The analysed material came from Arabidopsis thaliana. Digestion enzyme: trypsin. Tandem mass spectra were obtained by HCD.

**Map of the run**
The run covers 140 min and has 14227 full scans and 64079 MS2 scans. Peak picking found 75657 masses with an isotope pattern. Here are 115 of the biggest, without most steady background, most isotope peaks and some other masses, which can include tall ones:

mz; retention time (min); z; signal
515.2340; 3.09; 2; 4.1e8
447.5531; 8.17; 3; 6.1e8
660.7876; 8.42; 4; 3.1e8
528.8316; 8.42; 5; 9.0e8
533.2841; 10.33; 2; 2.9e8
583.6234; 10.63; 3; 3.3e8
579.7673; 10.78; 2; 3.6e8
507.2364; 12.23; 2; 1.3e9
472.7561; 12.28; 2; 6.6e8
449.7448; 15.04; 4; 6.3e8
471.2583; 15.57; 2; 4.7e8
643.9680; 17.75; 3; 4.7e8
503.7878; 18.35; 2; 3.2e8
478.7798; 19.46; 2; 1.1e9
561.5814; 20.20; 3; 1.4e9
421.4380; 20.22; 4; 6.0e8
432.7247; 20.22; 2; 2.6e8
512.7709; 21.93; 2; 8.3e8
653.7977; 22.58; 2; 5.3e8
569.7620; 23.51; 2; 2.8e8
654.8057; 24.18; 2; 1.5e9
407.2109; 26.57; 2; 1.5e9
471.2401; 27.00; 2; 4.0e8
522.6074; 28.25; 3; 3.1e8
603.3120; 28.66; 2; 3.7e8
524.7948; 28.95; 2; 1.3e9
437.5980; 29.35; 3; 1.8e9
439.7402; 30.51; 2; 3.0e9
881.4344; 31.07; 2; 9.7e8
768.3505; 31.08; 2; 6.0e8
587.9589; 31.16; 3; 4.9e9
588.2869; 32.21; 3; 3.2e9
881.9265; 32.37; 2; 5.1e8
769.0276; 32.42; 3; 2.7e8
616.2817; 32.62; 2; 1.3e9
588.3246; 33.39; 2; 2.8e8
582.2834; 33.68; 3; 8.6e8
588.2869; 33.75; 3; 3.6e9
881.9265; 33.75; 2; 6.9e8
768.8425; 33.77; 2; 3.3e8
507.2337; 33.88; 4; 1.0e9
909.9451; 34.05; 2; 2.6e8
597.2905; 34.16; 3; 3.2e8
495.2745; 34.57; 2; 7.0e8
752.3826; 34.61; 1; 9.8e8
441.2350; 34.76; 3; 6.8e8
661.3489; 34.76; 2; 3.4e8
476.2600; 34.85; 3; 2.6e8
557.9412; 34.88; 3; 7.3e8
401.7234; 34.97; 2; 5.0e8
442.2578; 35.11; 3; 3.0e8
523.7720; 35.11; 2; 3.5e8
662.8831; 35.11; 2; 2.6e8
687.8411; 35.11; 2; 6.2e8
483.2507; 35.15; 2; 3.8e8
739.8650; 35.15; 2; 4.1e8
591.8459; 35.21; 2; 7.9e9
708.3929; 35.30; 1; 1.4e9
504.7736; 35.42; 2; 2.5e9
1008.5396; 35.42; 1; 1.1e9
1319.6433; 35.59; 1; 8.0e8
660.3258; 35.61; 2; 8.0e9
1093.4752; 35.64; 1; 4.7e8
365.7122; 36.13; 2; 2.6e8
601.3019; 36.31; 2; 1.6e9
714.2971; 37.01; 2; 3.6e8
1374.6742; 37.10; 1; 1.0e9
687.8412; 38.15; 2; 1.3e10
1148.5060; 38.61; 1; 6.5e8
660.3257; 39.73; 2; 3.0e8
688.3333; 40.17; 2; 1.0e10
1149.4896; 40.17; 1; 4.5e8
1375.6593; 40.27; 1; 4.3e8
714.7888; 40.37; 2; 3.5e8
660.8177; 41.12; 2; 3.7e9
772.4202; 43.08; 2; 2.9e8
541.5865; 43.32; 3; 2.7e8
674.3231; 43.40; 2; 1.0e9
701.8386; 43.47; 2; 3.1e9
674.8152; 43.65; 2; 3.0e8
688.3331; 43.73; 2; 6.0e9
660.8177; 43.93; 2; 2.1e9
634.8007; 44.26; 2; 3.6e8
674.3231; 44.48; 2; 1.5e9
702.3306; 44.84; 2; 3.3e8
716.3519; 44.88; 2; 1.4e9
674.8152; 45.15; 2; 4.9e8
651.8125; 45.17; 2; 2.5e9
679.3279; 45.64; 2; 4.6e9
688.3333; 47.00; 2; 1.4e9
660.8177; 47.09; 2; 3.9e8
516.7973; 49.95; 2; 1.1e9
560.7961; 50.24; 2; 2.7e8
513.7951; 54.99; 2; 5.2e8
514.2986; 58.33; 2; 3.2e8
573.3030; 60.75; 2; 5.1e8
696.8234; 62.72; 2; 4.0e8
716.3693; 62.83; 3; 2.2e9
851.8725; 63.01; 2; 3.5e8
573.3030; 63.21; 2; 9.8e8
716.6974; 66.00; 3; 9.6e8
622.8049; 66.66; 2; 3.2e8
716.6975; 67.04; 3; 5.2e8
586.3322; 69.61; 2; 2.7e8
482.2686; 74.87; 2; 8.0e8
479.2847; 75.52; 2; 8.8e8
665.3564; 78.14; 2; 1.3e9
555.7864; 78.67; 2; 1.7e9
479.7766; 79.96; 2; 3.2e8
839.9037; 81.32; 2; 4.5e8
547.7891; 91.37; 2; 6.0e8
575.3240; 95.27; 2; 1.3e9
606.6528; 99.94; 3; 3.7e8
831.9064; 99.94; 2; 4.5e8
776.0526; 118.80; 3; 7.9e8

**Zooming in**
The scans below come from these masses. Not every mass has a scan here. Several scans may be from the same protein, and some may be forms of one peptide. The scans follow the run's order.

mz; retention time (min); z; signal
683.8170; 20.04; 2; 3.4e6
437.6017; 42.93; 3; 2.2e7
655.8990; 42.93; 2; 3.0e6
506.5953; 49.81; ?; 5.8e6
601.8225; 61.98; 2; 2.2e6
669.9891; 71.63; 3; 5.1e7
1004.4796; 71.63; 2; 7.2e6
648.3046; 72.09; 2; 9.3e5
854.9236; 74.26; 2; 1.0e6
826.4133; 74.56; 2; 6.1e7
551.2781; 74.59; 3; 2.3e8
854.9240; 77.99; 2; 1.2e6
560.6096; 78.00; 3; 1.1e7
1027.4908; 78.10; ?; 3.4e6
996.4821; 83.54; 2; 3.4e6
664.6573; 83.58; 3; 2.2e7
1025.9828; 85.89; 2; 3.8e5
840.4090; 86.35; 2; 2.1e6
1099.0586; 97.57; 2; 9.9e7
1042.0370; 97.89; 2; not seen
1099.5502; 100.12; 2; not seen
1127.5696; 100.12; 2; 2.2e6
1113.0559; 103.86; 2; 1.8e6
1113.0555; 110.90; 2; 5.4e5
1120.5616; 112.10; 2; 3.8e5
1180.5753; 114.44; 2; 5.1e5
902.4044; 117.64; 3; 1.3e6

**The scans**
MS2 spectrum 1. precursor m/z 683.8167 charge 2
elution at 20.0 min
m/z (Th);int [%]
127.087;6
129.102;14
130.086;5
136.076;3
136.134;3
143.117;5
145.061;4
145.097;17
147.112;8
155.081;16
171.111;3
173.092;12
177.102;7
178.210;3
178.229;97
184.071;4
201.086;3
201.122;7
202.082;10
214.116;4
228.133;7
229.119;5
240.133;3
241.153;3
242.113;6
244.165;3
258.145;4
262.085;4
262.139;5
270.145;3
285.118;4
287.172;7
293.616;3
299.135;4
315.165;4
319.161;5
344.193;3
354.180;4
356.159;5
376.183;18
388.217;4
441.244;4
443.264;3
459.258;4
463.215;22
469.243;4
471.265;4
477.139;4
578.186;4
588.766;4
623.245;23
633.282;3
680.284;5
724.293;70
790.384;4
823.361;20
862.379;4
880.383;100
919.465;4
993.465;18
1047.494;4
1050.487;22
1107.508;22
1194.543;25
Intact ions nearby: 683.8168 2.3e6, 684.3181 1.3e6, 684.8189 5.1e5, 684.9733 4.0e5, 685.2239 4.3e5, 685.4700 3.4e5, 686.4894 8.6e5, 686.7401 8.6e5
Matches:
1) ATSGGLGVTC[Carbamidomethyl]SGGDK (confident)
Source protein: Biotin carboxylase, chloroplastic (CAC2, O04983)
Fragment assignments: 129.102 y1-18, 130.086 y1-17, 143.117 int(GL-28), 145.061 int(SG), 145.097 a2, 147.112 y1, 155.081 b2-18, 171.111 int(GL), 173.092 b2, 184.071 int(SGG-18), 201.122 int(VT), 202.082 int(SGG), 228.133 int(GGL), 240.133 int(GVT-18), 242.113 b3-18, 258.145 int(GVT), 262.085 int(TC[Carbamidomethyl]), 262.139 y2, 299.135 b4-18, 315.165 int(SGGL), 319.161 y3, 356.159 b5-18, 376.183 y4, 463.215 y5, 469.243 b6-18, 588.766 y13-18^2, 623.245 y6, 724.293 y7, 823.361 y8, 862.379 y9-18, 880.383 y9, 993.465 y10, 1050.487 y11, 1107.508 y12, 1194.543 y13

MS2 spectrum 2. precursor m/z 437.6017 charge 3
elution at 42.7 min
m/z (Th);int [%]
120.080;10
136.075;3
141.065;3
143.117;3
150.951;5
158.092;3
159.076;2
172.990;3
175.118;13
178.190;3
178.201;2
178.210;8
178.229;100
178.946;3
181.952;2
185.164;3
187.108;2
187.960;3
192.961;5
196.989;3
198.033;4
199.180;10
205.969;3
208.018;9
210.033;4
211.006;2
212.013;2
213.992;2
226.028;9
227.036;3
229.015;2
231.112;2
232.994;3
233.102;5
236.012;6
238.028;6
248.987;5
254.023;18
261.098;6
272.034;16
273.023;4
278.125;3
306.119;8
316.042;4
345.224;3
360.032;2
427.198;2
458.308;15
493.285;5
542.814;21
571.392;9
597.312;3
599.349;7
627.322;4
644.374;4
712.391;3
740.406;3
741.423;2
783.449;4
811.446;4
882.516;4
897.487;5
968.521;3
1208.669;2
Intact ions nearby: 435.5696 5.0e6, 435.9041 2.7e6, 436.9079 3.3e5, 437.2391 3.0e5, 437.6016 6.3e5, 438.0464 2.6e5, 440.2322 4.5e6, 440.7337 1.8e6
Matches:
1) ILVANRGEIAVR (confident)
Source protein: Biotin carboxylase, chloroplastic (CAC2, O04983)
Fragment assignments: 158.092 y1-17, 175.118 y1, 199.180 a2, 345.224 y3, 458.308 y4, 493.285 y9^2, 542.814 y10^2, 599.349 y11^2, 644.374 y6, 783.449 y7-17, 897.487 y8-17, 968.521 y9-17

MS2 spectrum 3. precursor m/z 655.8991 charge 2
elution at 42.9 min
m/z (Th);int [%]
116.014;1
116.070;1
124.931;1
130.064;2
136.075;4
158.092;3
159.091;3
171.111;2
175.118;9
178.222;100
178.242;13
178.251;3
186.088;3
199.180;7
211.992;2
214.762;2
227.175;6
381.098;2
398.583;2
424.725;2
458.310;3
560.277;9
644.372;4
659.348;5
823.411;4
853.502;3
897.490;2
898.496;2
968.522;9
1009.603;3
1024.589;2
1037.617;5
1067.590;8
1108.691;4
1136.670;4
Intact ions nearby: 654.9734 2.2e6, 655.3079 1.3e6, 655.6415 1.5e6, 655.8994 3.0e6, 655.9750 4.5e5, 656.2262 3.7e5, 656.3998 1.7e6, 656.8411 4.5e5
The same neutral mass as scan 2, at another charge and at about the same time. The peaks in common include that scan's y1, y4 and y6.
Matches:
1) ILVANRGEIAVR (fairly confident)
Source protein: Biotin carboxylase, chloroplastic (CAC2, O04983)
Fragment assignments: 158.092 y1-17, 175.118 y1, 199.180 a2, 227.175 b2, 458.310 y4, 644.372 y6, 853.502 b8, 897.490 y8-17, 898.496 y8-17 iso1, 968.522 y9-17, 1037.617 b10, 1067.590 y10-17, 1136.670 b11

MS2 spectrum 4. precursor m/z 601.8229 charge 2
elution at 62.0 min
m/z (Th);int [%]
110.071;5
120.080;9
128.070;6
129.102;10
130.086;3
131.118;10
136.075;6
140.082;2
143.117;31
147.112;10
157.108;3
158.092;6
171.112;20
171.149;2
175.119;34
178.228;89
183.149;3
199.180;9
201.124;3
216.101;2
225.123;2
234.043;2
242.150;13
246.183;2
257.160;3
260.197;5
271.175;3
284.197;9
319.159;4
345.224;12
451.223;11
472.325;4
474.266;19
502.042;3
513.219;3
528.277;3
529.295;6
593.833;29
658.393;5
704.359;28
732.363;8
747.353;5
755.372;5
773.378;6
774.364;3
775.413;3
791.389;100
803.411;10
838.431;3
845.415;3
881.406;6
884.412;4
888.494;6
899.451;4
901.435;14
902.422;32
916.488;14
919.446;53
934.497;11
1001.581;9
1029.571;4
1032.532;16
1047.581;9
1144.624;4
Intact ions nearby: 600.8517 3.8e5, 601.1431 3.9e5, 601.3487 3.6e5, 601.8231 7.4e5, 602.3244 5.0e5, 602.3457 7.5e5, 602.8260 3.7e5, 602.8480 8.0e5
Matches:
1) GLLQSTEEAVR (confident)
Source protein: Biotin carboxylase, chloroplastic (CAC2, O04983)
Fragment assignments: 143.117 a2, 157.108 y1-18, 158.092 y1-17, 171.112 b2, 175.119 y1, 242.150 int(LQ), 257.160 y2-17, 284.197 b3, 345.224 y3, 451.223 y8-18^2, 474.266 y4, 704.359 y6, 773.378 y7-18, 774.364 y7-17, 791.389 y7, 901.435 y8-18, 902.422 y8-17, 919.446 y8, 1032.532 y9

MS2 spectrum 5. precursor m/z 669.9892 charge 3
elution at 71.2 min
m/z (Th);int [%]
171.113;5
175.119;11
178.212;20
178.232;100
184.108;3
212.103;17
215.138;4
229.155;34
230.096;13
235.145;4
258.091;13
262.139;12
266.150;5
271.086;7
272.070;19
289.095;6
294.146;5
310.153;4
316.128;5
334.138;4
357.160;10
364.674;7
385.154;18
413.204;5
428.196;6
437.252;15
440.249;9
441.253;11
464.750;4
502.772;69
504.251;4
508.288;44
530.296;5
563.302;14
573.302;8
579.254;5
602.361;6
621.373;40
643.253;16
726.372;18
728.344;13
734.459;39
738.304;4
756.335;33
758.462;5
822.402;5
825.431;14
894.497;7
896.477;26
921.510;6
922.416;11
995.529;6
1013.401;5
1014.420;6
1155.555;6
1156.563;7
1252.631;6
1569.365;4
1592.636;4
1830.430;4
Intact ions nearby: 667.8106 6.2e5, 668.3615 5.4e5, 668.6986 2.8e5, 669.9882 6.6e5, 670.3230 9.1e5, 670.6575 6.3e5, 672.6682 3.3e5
Matches:
1) TAHEM[Oxidation]GIPC[Carbamidomethyl]VAVYSTIDK (confident)
Source protein: Biotin carboxylase, chloroplastic (CAC2, O04983)
Fragment assignments: 262.139 y2, 310.153 b3, 357.160 int(PC[Carbamidomethyl]V), 428.196 int(GIPC[Carbamidomethyl]), 563.302 y5, 579.254 b6-64, 643.253 b6, 726.372 y6, 728.344 a7, 756.335 b7, 825.431 y7, 896.477 y8, 922.416 b17-18^2, 995.529 y9, 1013.401 b9, 1155.555 y10, 1156.563 y10 iso1, 1252.631 y11

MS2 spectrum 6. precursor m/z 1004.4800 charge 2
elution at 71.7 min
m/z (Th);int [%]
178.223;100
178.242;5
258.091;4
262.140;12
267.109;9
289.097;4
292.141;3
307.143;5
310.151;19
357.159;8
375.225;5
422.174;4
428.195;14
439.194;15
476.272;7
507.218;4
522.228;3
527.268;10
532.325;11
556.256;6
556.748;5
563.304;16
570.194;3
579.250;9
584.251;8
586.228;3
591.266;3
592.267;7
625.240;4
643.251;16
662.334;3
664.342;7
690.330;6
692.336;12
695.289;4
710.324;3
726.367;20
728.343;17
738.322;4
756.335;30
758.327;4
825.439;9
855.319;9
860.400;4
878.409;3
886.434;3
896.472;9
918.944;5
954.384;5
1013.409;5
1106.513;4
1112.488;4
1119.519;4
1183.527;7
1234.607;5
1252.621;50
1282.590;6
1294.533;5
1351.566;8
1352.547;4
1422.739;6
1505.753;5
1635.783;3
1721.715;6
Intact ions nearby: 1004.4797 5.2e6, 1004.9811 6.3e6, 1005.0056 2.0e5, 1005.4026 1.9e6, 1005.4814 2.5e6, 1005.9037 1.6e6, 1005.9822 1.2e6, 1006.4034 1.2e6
The same neutral mass as scan 5, at another charge. Recurring here: that scan's b7, b9, y2, y5, y6, y7, y8 and y11.
Matches:
1) TAHEM[Oxidation]GIPC[Carbamidomethyl]VAVYSTIDK (confident)
Source protein: Biotin carboxylase, chloroplastic (CAC2, O04983)
Fragment assignments: 258.091 int(PC[Carbamidomethyl]), 262.140 y2, 267.109 int(HE), 292.141 b3-18, 310.151 b3, 357.159 int(PC[Carbamidomethyl]V), 375.225 y3, 428.195 int(GIPC[Carbamidomethyl]), 439.194 b4, 476.272 y4, 507.218 b9^2, 522.228 b5-64, 527.268 int(PC[Carbamidomethyl]VAV), 556.748 b10^2, 563.304 y5, 579.250 b6-64, 586.228 b5, 592.267 b11^2, 625.240 b6-18, 643.251 b6, 690.330 int(PC[Carbamidomethyl]VAVY), 692.336 b7-64, 726.367 y6, 728.343 a7, 738.322 b7-18, 756.335 b7, 825.439 y7, 896.472 y8, 1013.409 b9, 1112.488 b10, 1119.519 b11-64, 1183.527 b11, 1234.607 y11-18, 1252.621 y11, 1282.590 b12, 1422.739 y13
Probably co-isolated: QC[Carbamidomethyl]PSGEGPGWVC[Carbamidomethyl]C[Carbamidomethyl]LDC[Carbamidomethyl]K, 2+, precursor 1005.40. Ions: 289.097 b2, 307.143 y2, 422.174 y3, 695.289 y5, 855.319 y6, 954.384 y7, 1294.533 y10, 1351.566 y11, 1721.715 y15

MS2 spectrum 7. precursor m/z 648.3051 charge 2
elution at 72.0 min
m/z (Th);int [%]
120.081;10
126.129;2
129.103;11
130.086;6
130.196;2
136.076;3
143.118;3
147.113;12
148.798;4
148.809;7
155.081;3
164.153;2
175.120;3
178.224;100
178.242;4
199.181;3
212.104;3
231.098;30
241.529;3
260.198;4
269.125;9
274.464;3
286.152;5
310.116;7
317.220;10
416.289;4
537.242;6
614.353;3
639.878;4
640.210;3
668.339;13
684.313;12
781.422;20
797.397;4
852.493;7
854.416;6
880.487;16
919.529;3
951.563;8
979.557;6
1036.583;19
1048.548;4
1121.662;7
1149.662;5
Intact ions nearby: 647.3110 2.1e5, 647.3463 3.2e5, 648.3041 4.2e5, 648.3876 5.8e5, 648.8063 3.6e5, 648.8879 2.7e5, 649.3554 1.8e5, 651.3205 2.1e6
Matches:
1) DHGINFIGPNPD (confident)
Source protein: Biotin carboxylase, chloroplastic (CAC2, O04983)
Fragment assignments: 120.081 immonium F, 231.098 y2, 310.116 b3, 537.242 b5, 684.313 b6, 797.397 b7, 854.416 b8

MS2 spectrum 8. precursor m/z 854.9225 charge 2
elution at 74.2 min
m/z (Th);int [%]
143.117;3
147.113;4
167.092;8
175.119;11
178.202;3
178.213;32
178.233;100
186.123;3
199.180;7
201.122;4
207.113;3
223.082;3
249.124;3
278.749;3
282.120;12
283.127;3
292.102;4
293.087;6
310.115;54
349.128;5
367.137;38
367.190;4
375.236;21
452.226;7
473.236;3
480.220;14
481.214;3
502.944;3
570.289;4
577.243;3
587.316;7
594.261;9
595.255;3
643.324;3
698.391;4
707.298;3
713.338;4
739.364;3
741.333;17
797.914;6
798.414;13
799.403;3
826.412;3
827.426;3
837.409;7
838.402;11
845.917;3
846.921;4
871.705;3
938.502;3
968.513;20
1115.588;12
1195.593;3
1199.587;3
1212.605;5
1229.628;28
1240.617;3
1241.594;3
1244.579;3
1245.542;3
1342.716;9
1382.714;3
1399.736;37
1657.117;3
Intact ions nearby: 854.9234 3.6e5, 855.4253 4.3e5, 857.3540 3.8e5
Matches:
1) [Carbamidomethyl]-DHGINFIGPNPDSIR (tentative)
2) DH[Carbamidomethyl]GINFIGPNPDSIR (doubtful)
Source protein: Biotin carboxylase, chloroplastic (CAC2, O04983), if the peptide is right
Fragment assignments (top candidate): 175.119 y1, 201.122 int(SI), 282.120 a2, 292.102 b2-18, 310.115 b2, 349.128 b3-18, 367.137 b3, 375.236 y3, 452.226 a4, 473.236 y4-17, 480.220 b4, 570.289 y5-17, 577.243 b5-17, 587.316 y5, 594.261 b5, 713.338 a6, 741.333 b6, 798.414 y7, 838.402 y8-17, 845.917 precursor-18^2, 968.513 y9, 1115.588 y10, 1212.605 y11-17, 1229.628 y11, 1342.716 y12, 1382.714 y13-17, 1399.736 y13

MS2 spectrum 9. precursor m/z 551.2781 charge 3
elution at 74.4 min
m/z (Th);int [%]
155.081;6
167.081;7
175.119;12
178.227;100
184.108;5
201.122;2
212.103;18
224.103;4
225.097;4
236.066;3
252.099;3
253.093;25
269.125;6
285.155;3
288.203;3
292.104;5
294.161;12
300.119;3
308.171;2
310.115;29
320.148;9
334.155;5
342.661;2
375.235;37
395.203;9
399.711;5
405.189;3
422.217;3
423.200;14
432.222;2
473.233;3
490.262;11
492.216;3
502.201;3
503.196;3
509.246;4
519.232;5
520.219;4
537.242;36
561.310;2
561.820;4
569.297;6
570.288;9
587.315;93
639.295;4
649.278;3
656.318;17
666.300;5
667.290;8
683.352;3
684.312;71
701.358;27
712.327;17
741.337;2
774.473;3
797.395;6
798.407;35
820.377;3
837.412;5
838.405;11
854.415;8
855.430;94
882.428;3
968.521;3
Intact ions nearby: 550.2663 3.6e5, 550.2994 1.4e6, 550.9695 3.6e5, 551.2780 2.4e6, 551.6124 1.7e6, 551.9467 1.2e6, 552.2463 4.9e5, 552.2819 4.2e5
Against scan 7, this peptide measures about 356.22 Da heavier. The peaks in common include that scan's b3, b5, b6, b7 and b8. Shifted by that mass: that scan's y2 to 587.315 (y5 here).
Matches:
1) DHGINFIGPNPDSIR (confident)
Source protein: Biotin carboxylase, chloroplastic (CAC2, O04983)
Fragment assignments: 155.081 int(GP), 175.119 y1, 201.122 int(SI), 212.103 b4^2, 225.097 a2, 253.093 b2, 269.125 b5^2, 285.155 y5-18^2, 288.203 y2, 292.104 b3-18, 294.161 y5^2, 300.119 int(PDS), 308.171 int(HGI), 310.115 b3, 342.661 b6^2, 375.235 y3, 395.203 a4, 399.711 y7^2, 405.189 b4-18, 422.217 int(HGIN), 423.200 b4, 432.222 int(GINF), 473.233 y4-17, 490.262 y4, 509.246 a5, 519.232 b5-18, 520.219 b5-17, 537.242 b5, 570.288 y5-17, 587.315 y5, 639.295 b12^2, 656.318 a6, 666.300 b6-18, 667.290 b6-17, 683.352 y6-18, 684.312 b6, 701.358 y6, 797.395 b7, 798.407 y7, 838.405 y8-17, 854.415 b8, 855.430 y8, 968.521 y9

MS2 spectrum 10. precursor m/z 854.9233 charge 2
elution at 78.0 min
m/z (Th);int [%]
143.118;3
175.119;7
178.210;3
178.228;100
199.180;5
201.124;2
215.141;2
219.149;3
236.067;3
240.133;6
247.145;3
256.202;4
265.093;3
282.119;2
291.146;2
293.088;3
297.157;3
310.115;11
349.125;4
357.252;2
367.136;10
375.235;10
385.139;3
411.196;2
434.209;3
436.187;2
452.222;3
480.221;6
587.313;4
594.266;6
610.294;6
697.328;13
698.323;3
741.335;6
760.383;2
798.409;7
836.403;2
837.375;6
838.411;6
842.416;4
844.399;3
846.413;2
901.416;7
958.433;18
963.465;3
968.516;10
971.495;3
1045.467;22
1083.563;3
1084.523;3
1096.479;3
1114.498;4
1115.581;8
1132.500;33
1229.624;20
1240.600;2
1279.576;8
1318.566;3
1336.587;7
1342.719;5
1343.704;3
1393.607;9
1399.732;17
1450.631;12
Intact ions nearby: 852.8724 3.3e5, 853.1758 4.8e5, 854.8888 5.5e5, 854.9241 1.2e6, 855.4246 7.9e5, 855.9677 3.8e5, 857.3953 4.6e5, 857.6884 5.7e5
Matches:
1) [Carbamidomethyl]-DHGINFIGPNPDSIR (tentative)
2) DH[Carbamidomethyl]GINFIGPNPDSIR (doubtful)
Source protein: Biotin carboxylase, chloroplastic (CAC2, O04983), if the peptide is right
Fragment assignments (top candidate): 175.119 y1, 282.119 a2, 310.115 b2, 349.125 b3-18, 367.136 b3, 375.235 y3, 452.222 a4, 480.221 b4, 587.313 y5, 594.266 b5, 610.294 b11^2, 741.335 b6, 760.383 y14-17^2, 798.409 y7, 836.403 b7-18, 838.411 y8-17, 846.413 precursor-17^2, 968.516 y9, 1115.581 y10, 1229.624 y11, 1342.719 y12, 1399.732 y13

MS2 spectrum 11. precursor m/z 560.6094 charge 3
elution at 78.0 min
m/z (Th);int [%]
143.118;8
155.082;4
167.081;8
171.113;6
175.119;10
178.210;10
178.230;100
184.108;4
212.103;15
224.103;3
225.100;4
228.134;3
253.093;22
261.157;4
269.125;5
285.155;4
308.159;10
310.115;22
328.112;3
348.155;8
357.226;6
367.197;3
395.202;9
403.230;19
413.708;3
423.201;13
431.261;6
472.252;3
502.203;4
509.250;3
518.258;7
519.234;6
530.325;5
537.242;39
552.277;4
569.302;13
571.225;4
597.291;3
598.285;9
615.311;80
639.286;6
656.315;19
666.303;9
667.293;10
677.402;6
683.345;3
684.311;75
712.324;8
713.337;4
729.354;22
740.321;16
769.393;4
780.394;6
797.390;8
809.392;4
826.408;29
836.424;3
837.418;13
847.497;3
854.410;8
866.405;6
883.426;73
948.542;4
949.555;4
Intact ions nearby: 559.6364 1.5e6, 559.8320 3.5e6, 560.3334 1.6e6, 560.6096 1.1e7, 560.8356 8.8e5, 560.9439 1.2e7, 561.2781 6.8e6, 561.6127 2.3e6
Against scan 9, this peptide measures about 27.99 Da heavier. Shared peaks include that scan's b4, b4^2, b5, b5^2, b6, b7, b8 and y1. Moved by the same mass, divided by the ion's charge: that scan's y3 to 403.230, y4 to 518.258, y5 to 615.311, y5^2 to 308.159, y6 to 729.354.
Matches:
1) DHGINFIGPNPDS[Formyl]IR (fairly confident)
Source protein: Biotin carboxylase, chloroplastic (CAC2, O04983)
Fragment assignments: 143.118 int(GI-28), 155.082 int(GP), 171.113 int(GI), 175.119 y1, 212.103 b4^2, 225.100 a2, 228.134 int(IN), 253.093 b2, 269.125 b5^2, 285.155 int(GIN), 308.159 y5^2, 310.115 b3, 328.112 int(PDS[Formyl]), 395.202 a4, 403.230 y3, 413.708 y7^2, 423.201 b4, 509.250 a5, 518.258 y4, 519.234 b5-18, 537.242 b5, 598.285 y5-17, 615.311 y5, 656.315 a6, 666.303 b6-18, 684.311 b6, 712.324 y6-17, 729.354 y6, 797.390 b7, 826.408 y7, 854.410 b8, 866.405 y8-17, 883.426 y8

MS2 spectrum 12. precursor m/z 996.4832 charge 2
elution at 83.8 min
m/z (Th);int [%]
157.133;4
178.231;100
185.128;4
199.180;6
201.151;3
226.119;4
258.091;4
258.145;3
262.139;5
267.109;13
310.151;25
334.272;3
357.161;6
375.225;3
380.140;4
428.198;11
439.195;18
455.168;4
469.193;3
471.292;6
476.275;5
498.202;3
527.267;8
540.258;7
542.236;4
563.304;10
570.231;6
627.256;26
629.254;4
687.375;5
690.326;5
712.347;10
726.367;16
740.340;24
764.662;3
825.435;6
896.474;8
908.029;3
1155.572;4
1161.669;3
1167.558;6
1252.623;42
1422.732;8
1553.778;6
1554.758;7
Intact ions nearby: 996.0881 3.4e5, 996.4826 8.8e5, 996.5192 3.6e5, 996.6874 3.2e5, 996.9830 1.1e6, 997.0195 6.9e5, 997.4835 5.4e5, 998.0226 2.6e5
Against scan 6, this peptide measures about 15.99 Da lighter. Shared peaks include that scan's y3, y4, y5, y6, y7, y8, y11 and y13. Moved by the same mass: scan 6's b5 to 570.231, b6 to 627.256, b7 to 740.340.
Matches:
1) TAHEMGIPC[Carbamidomethyl]VAVYSTIDK (confident)
Source protein: Biotin carboxylase, chloroplastic (CAC2, O04983)
Fragment assignments: 258.091 int(PC[Carbamidomethyl]), 262.139 y2, 267.109 int(HE), 310.151 b3, 357.161 int(PC[Carbamidomethyl]V), 375.225 y3, 428.198 int(GIPC[Carbamidomethyl]), 439.195 b4, 455.168 int(HEMG), 476.275 y4, 527.267 int(PC[Carbamidomethyl]VAV), 542.236 a5, 563.304 y5, 570.231 b5, 627.256 b6, 690.326 int(PC[Carbamidomethyl]VAVY), 712.347 a7, 726.367 y6, 740.340 b7, 825.435 y7, 896.474 y8, 1155.572 y10, 1252.623 y11, 1422.732 y13, 1553.778 y14

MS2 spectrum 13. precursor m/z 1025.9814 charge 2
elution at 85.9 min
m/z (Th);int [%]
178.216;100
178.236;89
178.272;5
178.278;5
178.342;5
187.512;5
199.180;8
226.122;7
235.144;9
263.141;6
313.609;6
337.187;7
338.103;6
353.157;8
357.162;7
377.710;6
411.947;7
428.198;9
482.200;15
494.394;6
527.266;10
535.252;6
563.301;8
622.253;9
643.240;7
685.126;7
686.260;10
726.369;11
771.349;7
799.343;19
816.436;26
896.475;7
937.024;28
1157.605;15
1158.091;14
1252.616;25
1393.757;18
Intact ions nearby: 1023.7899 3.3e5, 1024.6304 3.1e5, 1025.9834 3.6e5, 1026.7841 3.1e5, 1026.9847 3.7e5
Matches:
1) [Carbamyl]-TAHEM[Oxidation]GIPC[Carbamidomethyl]VAVYSTIDK (doubtful)
Source protein: Biotin carboxylase, chloroplastic (CAC2, O04983), if the peptide is right
Fragment assignments: 353.157 b3, 482.200 b4, 563.301 y5, 686.260 b6, 726.369 y6, 771.349 a7, 799.343 b7, 896.475 y8, 1252.616 y11

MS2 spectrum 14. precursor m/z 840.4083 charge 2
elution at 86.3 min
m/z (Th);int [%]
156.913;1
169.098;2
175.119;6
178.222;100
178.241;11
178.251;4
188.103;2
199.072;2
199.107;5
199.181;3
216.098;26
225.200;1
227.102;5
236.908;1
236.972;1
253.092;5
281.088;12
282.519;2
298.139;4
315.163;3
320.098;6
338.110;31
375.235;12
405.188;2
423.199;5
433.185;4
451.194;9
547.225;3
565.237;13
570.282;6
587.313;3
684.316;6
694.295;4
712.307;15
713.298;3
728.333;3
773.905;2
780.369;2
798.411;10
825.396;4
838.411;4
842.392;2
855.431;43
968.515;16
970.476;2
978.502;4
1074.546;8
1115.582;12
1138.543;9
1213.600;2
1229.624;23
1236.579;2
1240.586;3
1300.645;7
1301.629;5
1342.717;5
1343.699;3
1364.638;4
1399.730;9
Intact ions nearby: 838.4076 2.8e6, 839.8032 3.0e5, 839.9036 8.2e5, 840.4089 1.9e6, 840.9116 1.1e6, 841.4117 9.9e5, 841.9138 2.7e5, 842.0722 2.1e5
Relative to scan 9, this peptide measures about 27.99 Da heavier. The peaks in common include that scan's y1, y3, y5, y7, y8 and y9. Moved by the same mass: that scan's b2 to 281.088, b3 to 338.110, b4 to 451.194, b5 to 565.237, b6 to 712.307.
Matches:
1) [Formyl]-DHGINFIGPNPDSIR (fairly confident)
Source protein: Biotin carboxylase, chloroplastic (CAC2, O04983)
Fragment assignments: 175.119 y1, 253.092 a2, 281.088 b2, 320.098 b3-18, 338.110 b3, 375.235 y3, 423.199 a4, 433.185 b4-18, 451.194 b4, 547.225 b5-18, 565.237 b5, 570.282 y5-17, 587.313 y5, 694.295 b6-18, 712.307 b6, 798.411 y7, 825.396 b7, 838.411 y8-17, 855.431 y8, 968.515 y9, 1115.582 y10, 1229.624 y11, 1342.717 y12, 1399.730 y13

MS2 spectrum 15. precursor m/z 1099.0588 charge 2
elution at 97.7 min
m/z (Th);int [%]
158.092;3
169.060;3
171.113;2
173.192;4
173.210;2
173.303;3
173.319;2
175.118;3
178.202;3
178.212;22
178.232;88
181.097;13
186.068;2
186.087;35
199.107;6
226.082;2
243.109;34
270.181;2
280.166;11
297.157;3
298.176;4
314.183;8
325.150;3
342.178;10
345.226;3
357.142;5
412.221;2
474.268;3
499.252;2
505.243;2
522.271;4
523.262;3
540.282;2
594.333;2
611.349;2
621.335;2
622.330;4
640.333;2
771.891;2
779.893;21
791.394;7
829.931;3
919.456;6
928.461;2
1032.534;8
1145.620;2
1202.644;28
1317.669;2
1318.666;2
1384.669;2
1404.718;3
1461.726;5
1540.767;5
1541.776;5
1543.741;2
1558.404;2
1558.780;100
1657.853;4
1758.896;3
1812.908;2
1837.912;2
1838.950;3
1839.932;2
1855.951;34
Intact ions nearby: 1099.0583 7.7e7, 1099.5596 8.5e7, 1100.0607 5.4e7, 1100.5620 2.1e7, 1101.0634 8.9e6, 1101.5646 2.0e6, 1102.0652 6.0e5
Compared with scan 4, this peptide measures about 994.47 Da heavier. Recurring here: scan 4's y1, y3, y4, y7, y8 and y9.
Matches:
1) NAGVPTVPGSDGLLQSTEEAVR (confident)
Source protein: Biotin carboxylase, chloroplastic (CAC2, O04983)
Fragment assignments: 158.092 a2, 169.060 b2-17, 171.113 int(GL), 175.118 y1, 181.097 int(PT-18), 186.087 b2, 199.107 int(PT), 226.082 b3-17, 243.109 b3, 280.166 int(VPT-18), 298.176 int(VPT), 314.183 a4, 325.150 b4-17, 342.178 b4, 345.226 y3, 357.142 int(PGSD), 474.268 y4, 522.271 b6-18, 540.282 b6, 621.335 b7-18, 622.330 b7-17, 779.893 y15^2, 791.394 y7, 919.456 y8, 1032.534 y9, 1145.620 y10, 1202.644 y11, 1317.669 y12, 1318.666 y12 iso1, 1404.718 y13, 1461.726 y14, 1540.767 y15-18, 1541.776 y15-18 iso1, 1558.780 y15, 1657.853 y16, 1758.896 y17, 1855.951 y18

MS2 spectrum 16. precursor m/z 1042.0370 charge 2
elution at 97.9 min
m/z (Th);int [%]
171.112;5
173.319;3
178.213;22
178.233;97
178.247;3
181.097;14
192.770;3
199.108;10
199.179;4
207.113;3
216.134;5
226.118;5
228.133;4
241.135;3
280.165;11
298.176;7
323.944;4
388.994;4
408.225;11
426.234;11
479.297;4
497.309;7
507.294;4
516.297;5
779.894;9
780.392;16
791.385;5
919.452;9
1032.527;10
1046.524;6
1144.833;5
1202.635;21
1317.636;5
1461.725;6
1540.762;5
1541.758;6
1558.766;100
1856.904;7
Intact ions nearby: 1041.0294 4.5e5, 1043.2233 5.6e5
Compared with scan 15, the neutral mass is about 114.04 Da lighter. Shared peaks include scan 15's y7, y8, y9, y11, y14, y15 and y15^2. Moved by the same mass: that scan's b4 to 228.133 (b3 here), b6 to 426.234 (b5 here).
Matches:
1) AGVPTVPGSDGLLQSTEEAVR (fairly confident)
Source protein: Biotin carboxylase, chloroplastic (CAC2, O04983)
Fragment assignments: 171.112 int(GL), 181.097 int(PT-18), 199.108 int(PT), 228.133 b3, 280.165 int(VPT-18), 298.176 int(VPT), 408.225 b5-18, 426.234 b5, 507.294 b6-18, 779.894 y15^2, 780.392 y15^2 iso1, 791.385 y7, 919.452 y8, 1032.527 y9, 1202.635 y11, 1461.725 y14, 1540.762 y15-18, 1541.758 y15-17, 1558.766 y15

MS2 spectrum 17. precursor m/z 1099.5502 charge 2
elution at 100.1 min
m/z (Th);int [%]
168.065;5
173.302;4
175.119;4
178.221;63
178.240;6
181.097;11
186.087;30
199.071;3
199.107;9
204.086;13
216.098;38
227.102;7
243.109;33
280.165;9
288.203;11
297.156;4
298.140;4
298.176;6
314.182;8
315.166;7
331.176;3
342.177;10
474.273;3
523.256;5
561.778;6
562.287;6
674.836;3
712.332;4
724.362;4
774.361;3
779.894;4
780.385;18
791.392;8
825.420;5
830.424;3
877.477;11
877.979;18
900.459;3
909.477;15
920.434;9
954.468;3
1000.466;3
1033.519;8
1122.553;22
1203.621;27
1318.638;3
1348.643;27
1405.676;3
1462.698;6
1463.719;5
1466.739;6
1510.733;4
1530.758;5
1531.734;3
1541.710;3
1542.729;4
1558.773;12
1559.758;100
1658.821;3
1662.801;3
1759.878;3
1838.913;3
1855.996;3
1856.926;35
Against scan 15, this peptide measures about 0.98 Da heavier. Recurring here: that scan's b2, b3, b4, y1, y4 and y7. Shifted by that mass: scan 15's y8 to 920.434, y9 to 1033.519, y11 to 1203.621, y12 to 1318.638, y13 to 1405.676.
Matches:
1) NAGVPTVPGSDGLLQ[Deamidated]STEEAVR (confident)
Source protein: Biotin carboxylase, chloroplastic (CAC2, O04983)
Fragment assignments: 175.119 y1, 181.097 int(PT-18), 186.087 b2, 199.107 int(PT), 243.109 b3, 280.165 int(VPT-18), 298.176 int(VPT), 314.182 a4, 342.177 b4, 474.273 y4, 523.256 b6-17, 774.361 y7-17, 780.385 y15^2, 791.392 y7, 920.434 y8, 1033.519 y9, 1203.621 y11, 1318.638 y12, 1405.676 y13, 1462.698 y14, 1542.729 y15-17, 1559.758 y15, 1658.821 y16, 1759.878 y17, 1838.913 y18-18, 1856.926 y18

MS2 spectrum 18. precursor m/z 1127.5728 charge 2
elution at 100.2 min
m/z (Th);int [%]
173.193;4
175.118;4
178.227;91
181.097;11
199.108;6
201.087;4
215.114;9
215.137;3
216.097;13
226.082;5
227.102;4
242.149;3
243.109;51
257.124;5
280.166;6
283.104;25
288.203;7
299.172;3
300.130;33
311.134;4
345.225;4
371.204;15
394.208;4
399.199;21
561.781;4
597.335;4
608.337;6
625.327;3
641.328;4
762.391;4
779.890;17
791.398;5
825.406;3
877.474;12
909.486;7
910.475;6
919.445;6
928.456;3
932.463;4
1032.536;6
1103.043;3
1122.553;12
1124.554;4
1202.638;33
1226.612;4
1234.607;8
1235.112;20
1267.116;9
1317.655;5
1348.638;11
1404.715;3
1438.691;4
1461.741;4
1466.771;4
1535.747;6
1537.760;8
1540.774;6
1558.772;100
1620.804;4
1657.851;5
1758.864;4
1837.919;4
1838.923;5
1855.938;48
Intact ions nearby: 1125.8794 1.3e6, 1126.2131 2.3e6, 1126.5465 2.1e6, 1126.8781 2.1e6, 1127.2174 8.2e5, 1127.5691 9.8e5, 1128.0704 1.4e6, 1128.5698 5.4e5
Relative to scan 15, this peptide measures about 57.03 Da heavier. Shared peaks include that scan's y12, y13, y14, y15, y15^2, y16, y17 and y18. Moved by the same mass: that scan's b2 to 243.109, b3 to 300.130, b4 to 399.199.
Matches:
1) [Carbamidomethyl]-NAGVPTVPGSDGLLQSTEEAVR (leaning)
Source protein: Biotin carboxylase, chloroplastic (CAC2, O04983), if the peptide is right
Fragment assignments: 175.118 y1, 181.097 int(PT-18), 199.108 int(PT), 201.087 int(EA), 215.114 a2, 216.097 int(QS), 226.082 b2-17, 242.149 int(LQ), 243.109 b2, 283.104 b3-17, 300.130 b3, 345.225 y3, 371.204 a4, 399.199 b4, 779.890 y15^2, 791.398 y7, 919.445 y8, 928.456 y18^2, 1032.536 y9, 1202.638 y11, 1317.655 y12, 1404.715 y13, 1461.741 y14, 1540.774 y15-18, 1558.772 y15, 1657.851 y16, 1758.864 y17, 1837.919 y18-18, 1838.923 y18-17, 1855.938 y18

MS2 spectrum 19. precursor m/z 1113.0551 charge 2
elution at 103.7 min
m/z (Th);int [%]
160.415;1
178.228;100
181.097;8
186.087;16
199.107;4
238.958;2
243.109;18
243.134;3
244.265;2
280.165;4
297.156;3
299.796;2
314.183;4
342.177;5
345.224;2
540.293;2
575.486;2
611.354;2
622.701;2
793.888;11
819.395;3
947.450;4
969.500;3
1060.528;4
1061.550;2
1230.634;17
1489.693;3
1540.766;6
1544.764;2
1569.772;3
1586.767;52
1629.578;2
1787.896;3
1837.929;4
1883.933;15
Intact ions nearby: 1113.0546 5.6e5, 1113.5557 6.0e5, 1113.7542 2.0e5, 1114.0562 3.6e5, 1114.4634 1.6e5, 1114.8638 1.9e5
Matches:
1) NAGVPTVPGSDGLLQS[Formyl]TEEAVR (doubtful)
2) NAGVPTVPGSDGLLQST[Formyl]EEAVR (doubtful)
Source protein: Biotin carboxylase, chloroplastic (CAC2, O04983), if the peptide is right
Fragment assignments (top candidate): 181.097 int(PT-18), 186.087 b2, 199.107 int(PT), 243.109 b3, 314.183 a4, 342.177 b4, 345.224 y3, 793.888 y15^2, 947.450 y8, 1060.528 y9, 1230.634 y11, 1586.767 y15, 1883.933 y18

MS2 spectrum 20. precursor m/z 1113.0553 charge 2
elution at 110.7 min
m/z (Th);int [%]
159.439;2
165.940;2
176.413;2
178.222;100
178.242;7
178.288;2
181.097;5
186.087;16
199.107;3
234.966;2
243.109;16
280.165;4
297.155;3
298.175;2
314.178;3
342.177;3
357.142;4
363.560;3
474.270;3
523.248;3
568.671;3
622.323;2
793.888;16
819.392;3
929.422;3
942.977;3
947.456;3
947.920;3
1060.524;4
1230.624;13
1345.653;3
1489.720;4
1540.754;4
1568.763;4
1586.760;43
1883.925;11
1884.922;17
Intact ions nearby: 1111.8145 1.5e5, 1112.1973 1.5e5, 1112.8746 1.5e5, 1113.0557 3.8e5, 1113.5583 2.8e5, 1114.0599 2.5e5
Against scan 15, this peptide measures about 27.99 Da heavier. Shared peaks include scan 15's b2, b3, b4 and y4. Moved by the same mass: that scan's y7 to 819.392, y8 to 947.456, y9 to 1060.524, y11 to 1230.624, y12 to 1345.653.
Matches:
1) NAGVPTVPGSDGLLQS[Formyl]TEEAVR (leaning)
2) NAGVPTVPGSDGLLQST[Formyl]EEAVR (doubtful)
Source protein: Biotin carboxylase, chloroplastic (CAC2, O04983)
Fragment assignments (top candidate): 181.097 int(PT-18), 186.087 b2, 199.107 int(PT), 243.109 b3, 280.165 int(VPT-18), 298.175 int(VPT), 342.177 b4, 357.142 int(PGSD), 474.270 y4, 523.248 b6-17, 622.323 b7-17, 793.888 y15^2, 819.392 y7, 929.422 y8-18, 947.456 y8, 1060.524 y9, 1230.624 y11, 1345.653 y12, 1489.720 y14, 1568.763 y15-18, 1586.760 y15, 1883.925 y18, 1884.922 y18 iso1

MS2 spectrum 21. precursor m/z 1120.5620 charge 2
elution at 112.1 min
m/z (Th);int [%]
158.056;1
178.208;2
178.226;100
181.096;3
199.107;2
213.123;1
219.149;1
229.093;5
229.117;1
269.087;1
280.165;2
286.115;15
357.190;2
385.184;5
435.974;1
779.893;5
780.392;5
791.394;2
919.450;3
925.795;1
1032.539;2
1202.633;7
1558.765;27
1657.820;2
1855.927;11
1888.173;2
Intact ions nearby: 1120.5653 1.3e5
Matches:
1) [Carbamyl]-NAGVPTVPGSDGLLQSTEEAVR (tentative)
Source protein: Biotin carboxylase, chloroplastic (CAC2, O04983), if the peptide is right
Fragment assignments: 158.056 b1, 181.096 int(PT-18), 199.107 int(PT), 229.093 b2, 269.087 b3-17, 286.115 b3, 357.190 a4, 385.184 b4, 779.893 y15^2, 780.392 y15^2 iso1, 791.394 y7, 919.450 y8, 1032.539 y9, 1202.633 y11, 1558.765 y15, 1657.820 y16, 1855.927 y18

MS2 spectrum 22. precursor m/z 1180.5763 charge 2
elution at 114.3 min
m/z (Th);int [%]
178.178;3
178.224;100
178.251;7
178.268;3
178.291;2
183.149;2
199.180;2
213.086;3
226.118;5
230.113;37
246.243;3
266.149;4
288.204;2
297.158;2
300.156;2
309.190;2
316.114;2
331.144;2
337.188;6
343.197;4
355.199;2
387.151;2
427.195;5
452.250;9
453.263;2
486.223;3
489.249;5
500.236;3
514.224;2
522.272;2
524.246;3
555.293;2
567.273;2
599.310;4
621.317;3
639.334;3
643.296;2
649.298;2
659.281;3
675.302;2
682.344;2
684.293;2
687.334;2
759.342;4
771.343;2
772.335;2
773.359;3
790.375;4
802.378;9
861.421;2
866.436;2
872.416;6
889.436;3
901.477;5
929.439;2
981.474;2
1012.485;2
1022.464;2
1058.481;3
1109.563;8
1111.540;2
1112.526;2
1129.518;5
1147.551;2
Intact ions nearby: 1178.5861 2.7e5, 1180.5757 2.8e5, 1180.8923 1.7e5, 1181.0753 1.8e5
Matches:
1) LADEAVC[Carbamidomethyl]IGEAPSNQSYLVIPN (fairly confident)
Source protein: Biotin carboxylase, chloroplastic (CAC2, O04983)
Fragment assignments: 213.086 y2-17, 230.113 y2, 300.156 b3, 316.114 int(ADE), 331.144 int(AVC[Carbamidomethyl]), 343.197 y3, 387.151 int(ADEA), 427.195 int(PSNQ), 500.236 b5, 514.224 int(PSNQS), 872.416 b8, 929.439 b9, 1058.481 b10, 1129.518 b11

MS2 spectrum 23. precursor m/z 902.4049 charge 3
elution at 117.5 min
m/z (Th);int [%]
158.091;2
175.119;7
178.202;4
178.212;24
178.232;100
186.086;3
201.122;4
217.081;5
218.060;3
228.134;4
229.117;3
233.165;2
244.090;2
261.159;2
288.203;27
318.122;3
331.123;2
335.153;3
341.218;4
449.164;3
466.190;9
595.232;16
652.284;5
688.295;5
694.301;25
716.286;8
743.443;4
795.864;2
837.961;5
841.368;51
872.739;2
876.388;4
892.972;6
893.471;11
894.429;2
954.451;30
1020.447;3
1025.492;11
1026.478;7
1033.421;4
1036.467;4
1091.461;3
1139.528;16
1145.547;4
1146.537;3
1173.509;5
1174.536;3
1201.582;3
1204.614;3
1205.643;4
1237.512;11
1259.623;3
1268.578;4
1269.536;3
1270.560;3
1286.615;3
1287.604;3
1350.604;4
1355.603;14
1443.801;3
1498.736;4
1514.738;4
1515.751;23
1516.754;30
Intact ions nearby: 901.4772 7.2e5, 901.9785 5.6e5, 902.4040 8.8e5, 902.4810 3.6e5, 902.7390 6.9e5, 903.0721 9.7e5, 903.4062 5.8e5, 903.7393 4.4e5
Matches:
1) GC[Carbamidomethyl]TM[Oxidation]LHPGYGFLSENALFVEMC[Carbamidomethyl]R (confident)
Source protein: Biotin carboxylase, chloroplastic (CAC2, O04983)
Fragment assignments: 158.091 y1-17, 175.119 y1, 218.060 b2, 318.122 y2-17, 331.123 int(SEN), 335.153 y2, 449.164 y3-17, 466.190 y3, 595.232 y4, 652.284 b6-64, 688.295 a6, 694.301 y5, 716.286 b6, 841.368 y6, 876.388 b16^2, 954.451 y7, 1025.492 y8, 1033.421 b9, 1139.528 y9, 1173.509 b11-64, 1237.512 b11, 1268.578 y10, 1350.604 b12, 1355.603 y11

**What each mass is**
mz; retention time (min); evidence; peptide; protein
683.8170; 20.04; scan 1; ATSGGLGVTC[Carbamidomethyl]SGGDK; CAC2
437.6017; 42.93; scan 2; ILVANRGEIAVR; CAC2
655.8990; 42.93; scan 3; ILVANRGEIAVR; CAC2
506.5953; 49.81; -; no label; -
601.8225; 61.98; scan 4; GLLQSTEEAVR; CAC2
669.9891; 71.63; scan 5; TAHEM[Oxidation]GIPC[Carbamidomethyl]VAVYSTIDK; CAC2
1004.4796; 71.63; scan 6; TAHEM[Oxidation]GIPC[Carbamidomethyl]VAVYSTIDK; CAC2
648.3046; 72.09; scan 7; DHGINFIGPNPD; CAC2
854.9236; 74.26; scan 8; [Carbamidomethyl]-DHGINFIGPNPDSIR (uncertain); CAC2, if the peptide is right
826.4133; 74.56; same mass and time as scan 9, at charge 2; DHGINFIGPNPDSIR; CAC2
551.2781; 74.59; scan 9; DHGINFIGPNPDSIR; CAC2
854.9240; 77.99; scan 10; [Carbamidomethyl]-DHGINFIGPNPDSIR (only a guess); CAC2, if the peptide is right
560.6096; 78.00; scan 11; DHGINFIGPNPDS[Formyl]IR; CAC2
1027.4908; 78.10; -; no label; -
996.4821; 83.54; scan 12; TAHEMGIPC[Carbamidomethyl]VAVYSTIDK; CAC2
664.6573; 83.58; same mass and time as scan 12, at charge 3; TAHEMGIPC[Carbamidomethyl]VAVYSTIDK; CAC2
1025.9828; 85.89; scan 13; [Carbamyl]-TAHEM[Oxidation]GIPC[Carbamidomethyl]VAVYSTIDK (only a guess); CAC2, if the peptide is right
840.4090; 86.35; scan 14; [Formyl]-DHGINFIGPNPDSIR; CAC2
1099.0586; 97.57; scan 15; NAGVPTVPGSDGLLQSTEEAVR; CAC2
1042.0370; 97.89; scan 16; AGVPTVPGSDGLLQSTEEAVR; CAC2
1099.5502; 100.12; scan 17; NAGVPTVPGSDGLLQ[Deamidated]STEEAVR; CAC2
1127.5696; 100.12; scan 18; [Carbamidomethyl]-NAGVPTVPGSDGLLQSTEEAVR (uncertain); CAC2, if the peptide is right
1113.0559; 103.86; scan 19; NAGVPTVPGSDGLLQS[Formyl]TEEAVR (only a guess); CAC2, if the peptide is right
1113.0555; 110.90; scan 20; NAGVPTVPGSDGLLQS[Formyl]TEEAVR (site uncertain); CAC2
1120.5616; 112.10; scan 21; [Carbamyl]-NAGVPTVPGSDGLLQSTEEAVR (only a guess); CAC2, if the peptide is right
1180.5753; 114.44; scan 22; LADEAVC[Carbamidomethyl]IGEAPSNQSYLVIPN; CAC2
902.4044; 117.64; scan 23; GC[Carbamidomethyl]TM[Oxidation]LHPGYGFLSENALFVEMC[Carbamidomethyl]R; CAC2

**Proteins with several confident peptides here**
- Scans 1, 2, 3, 4, 5, 6, 7, 9, 11, 12, 14, 15, 16, 17, 20, 22 and 23: 10 peptides of Biotin carboxylase, chloroplastic (CAC2, O04983). These scans cover residues 62-88, 92-109, 116-137, 146-183 and 197-218 of its 537 residues. Scans 8, 10, 13, 18, 19 and 21 may belong here too.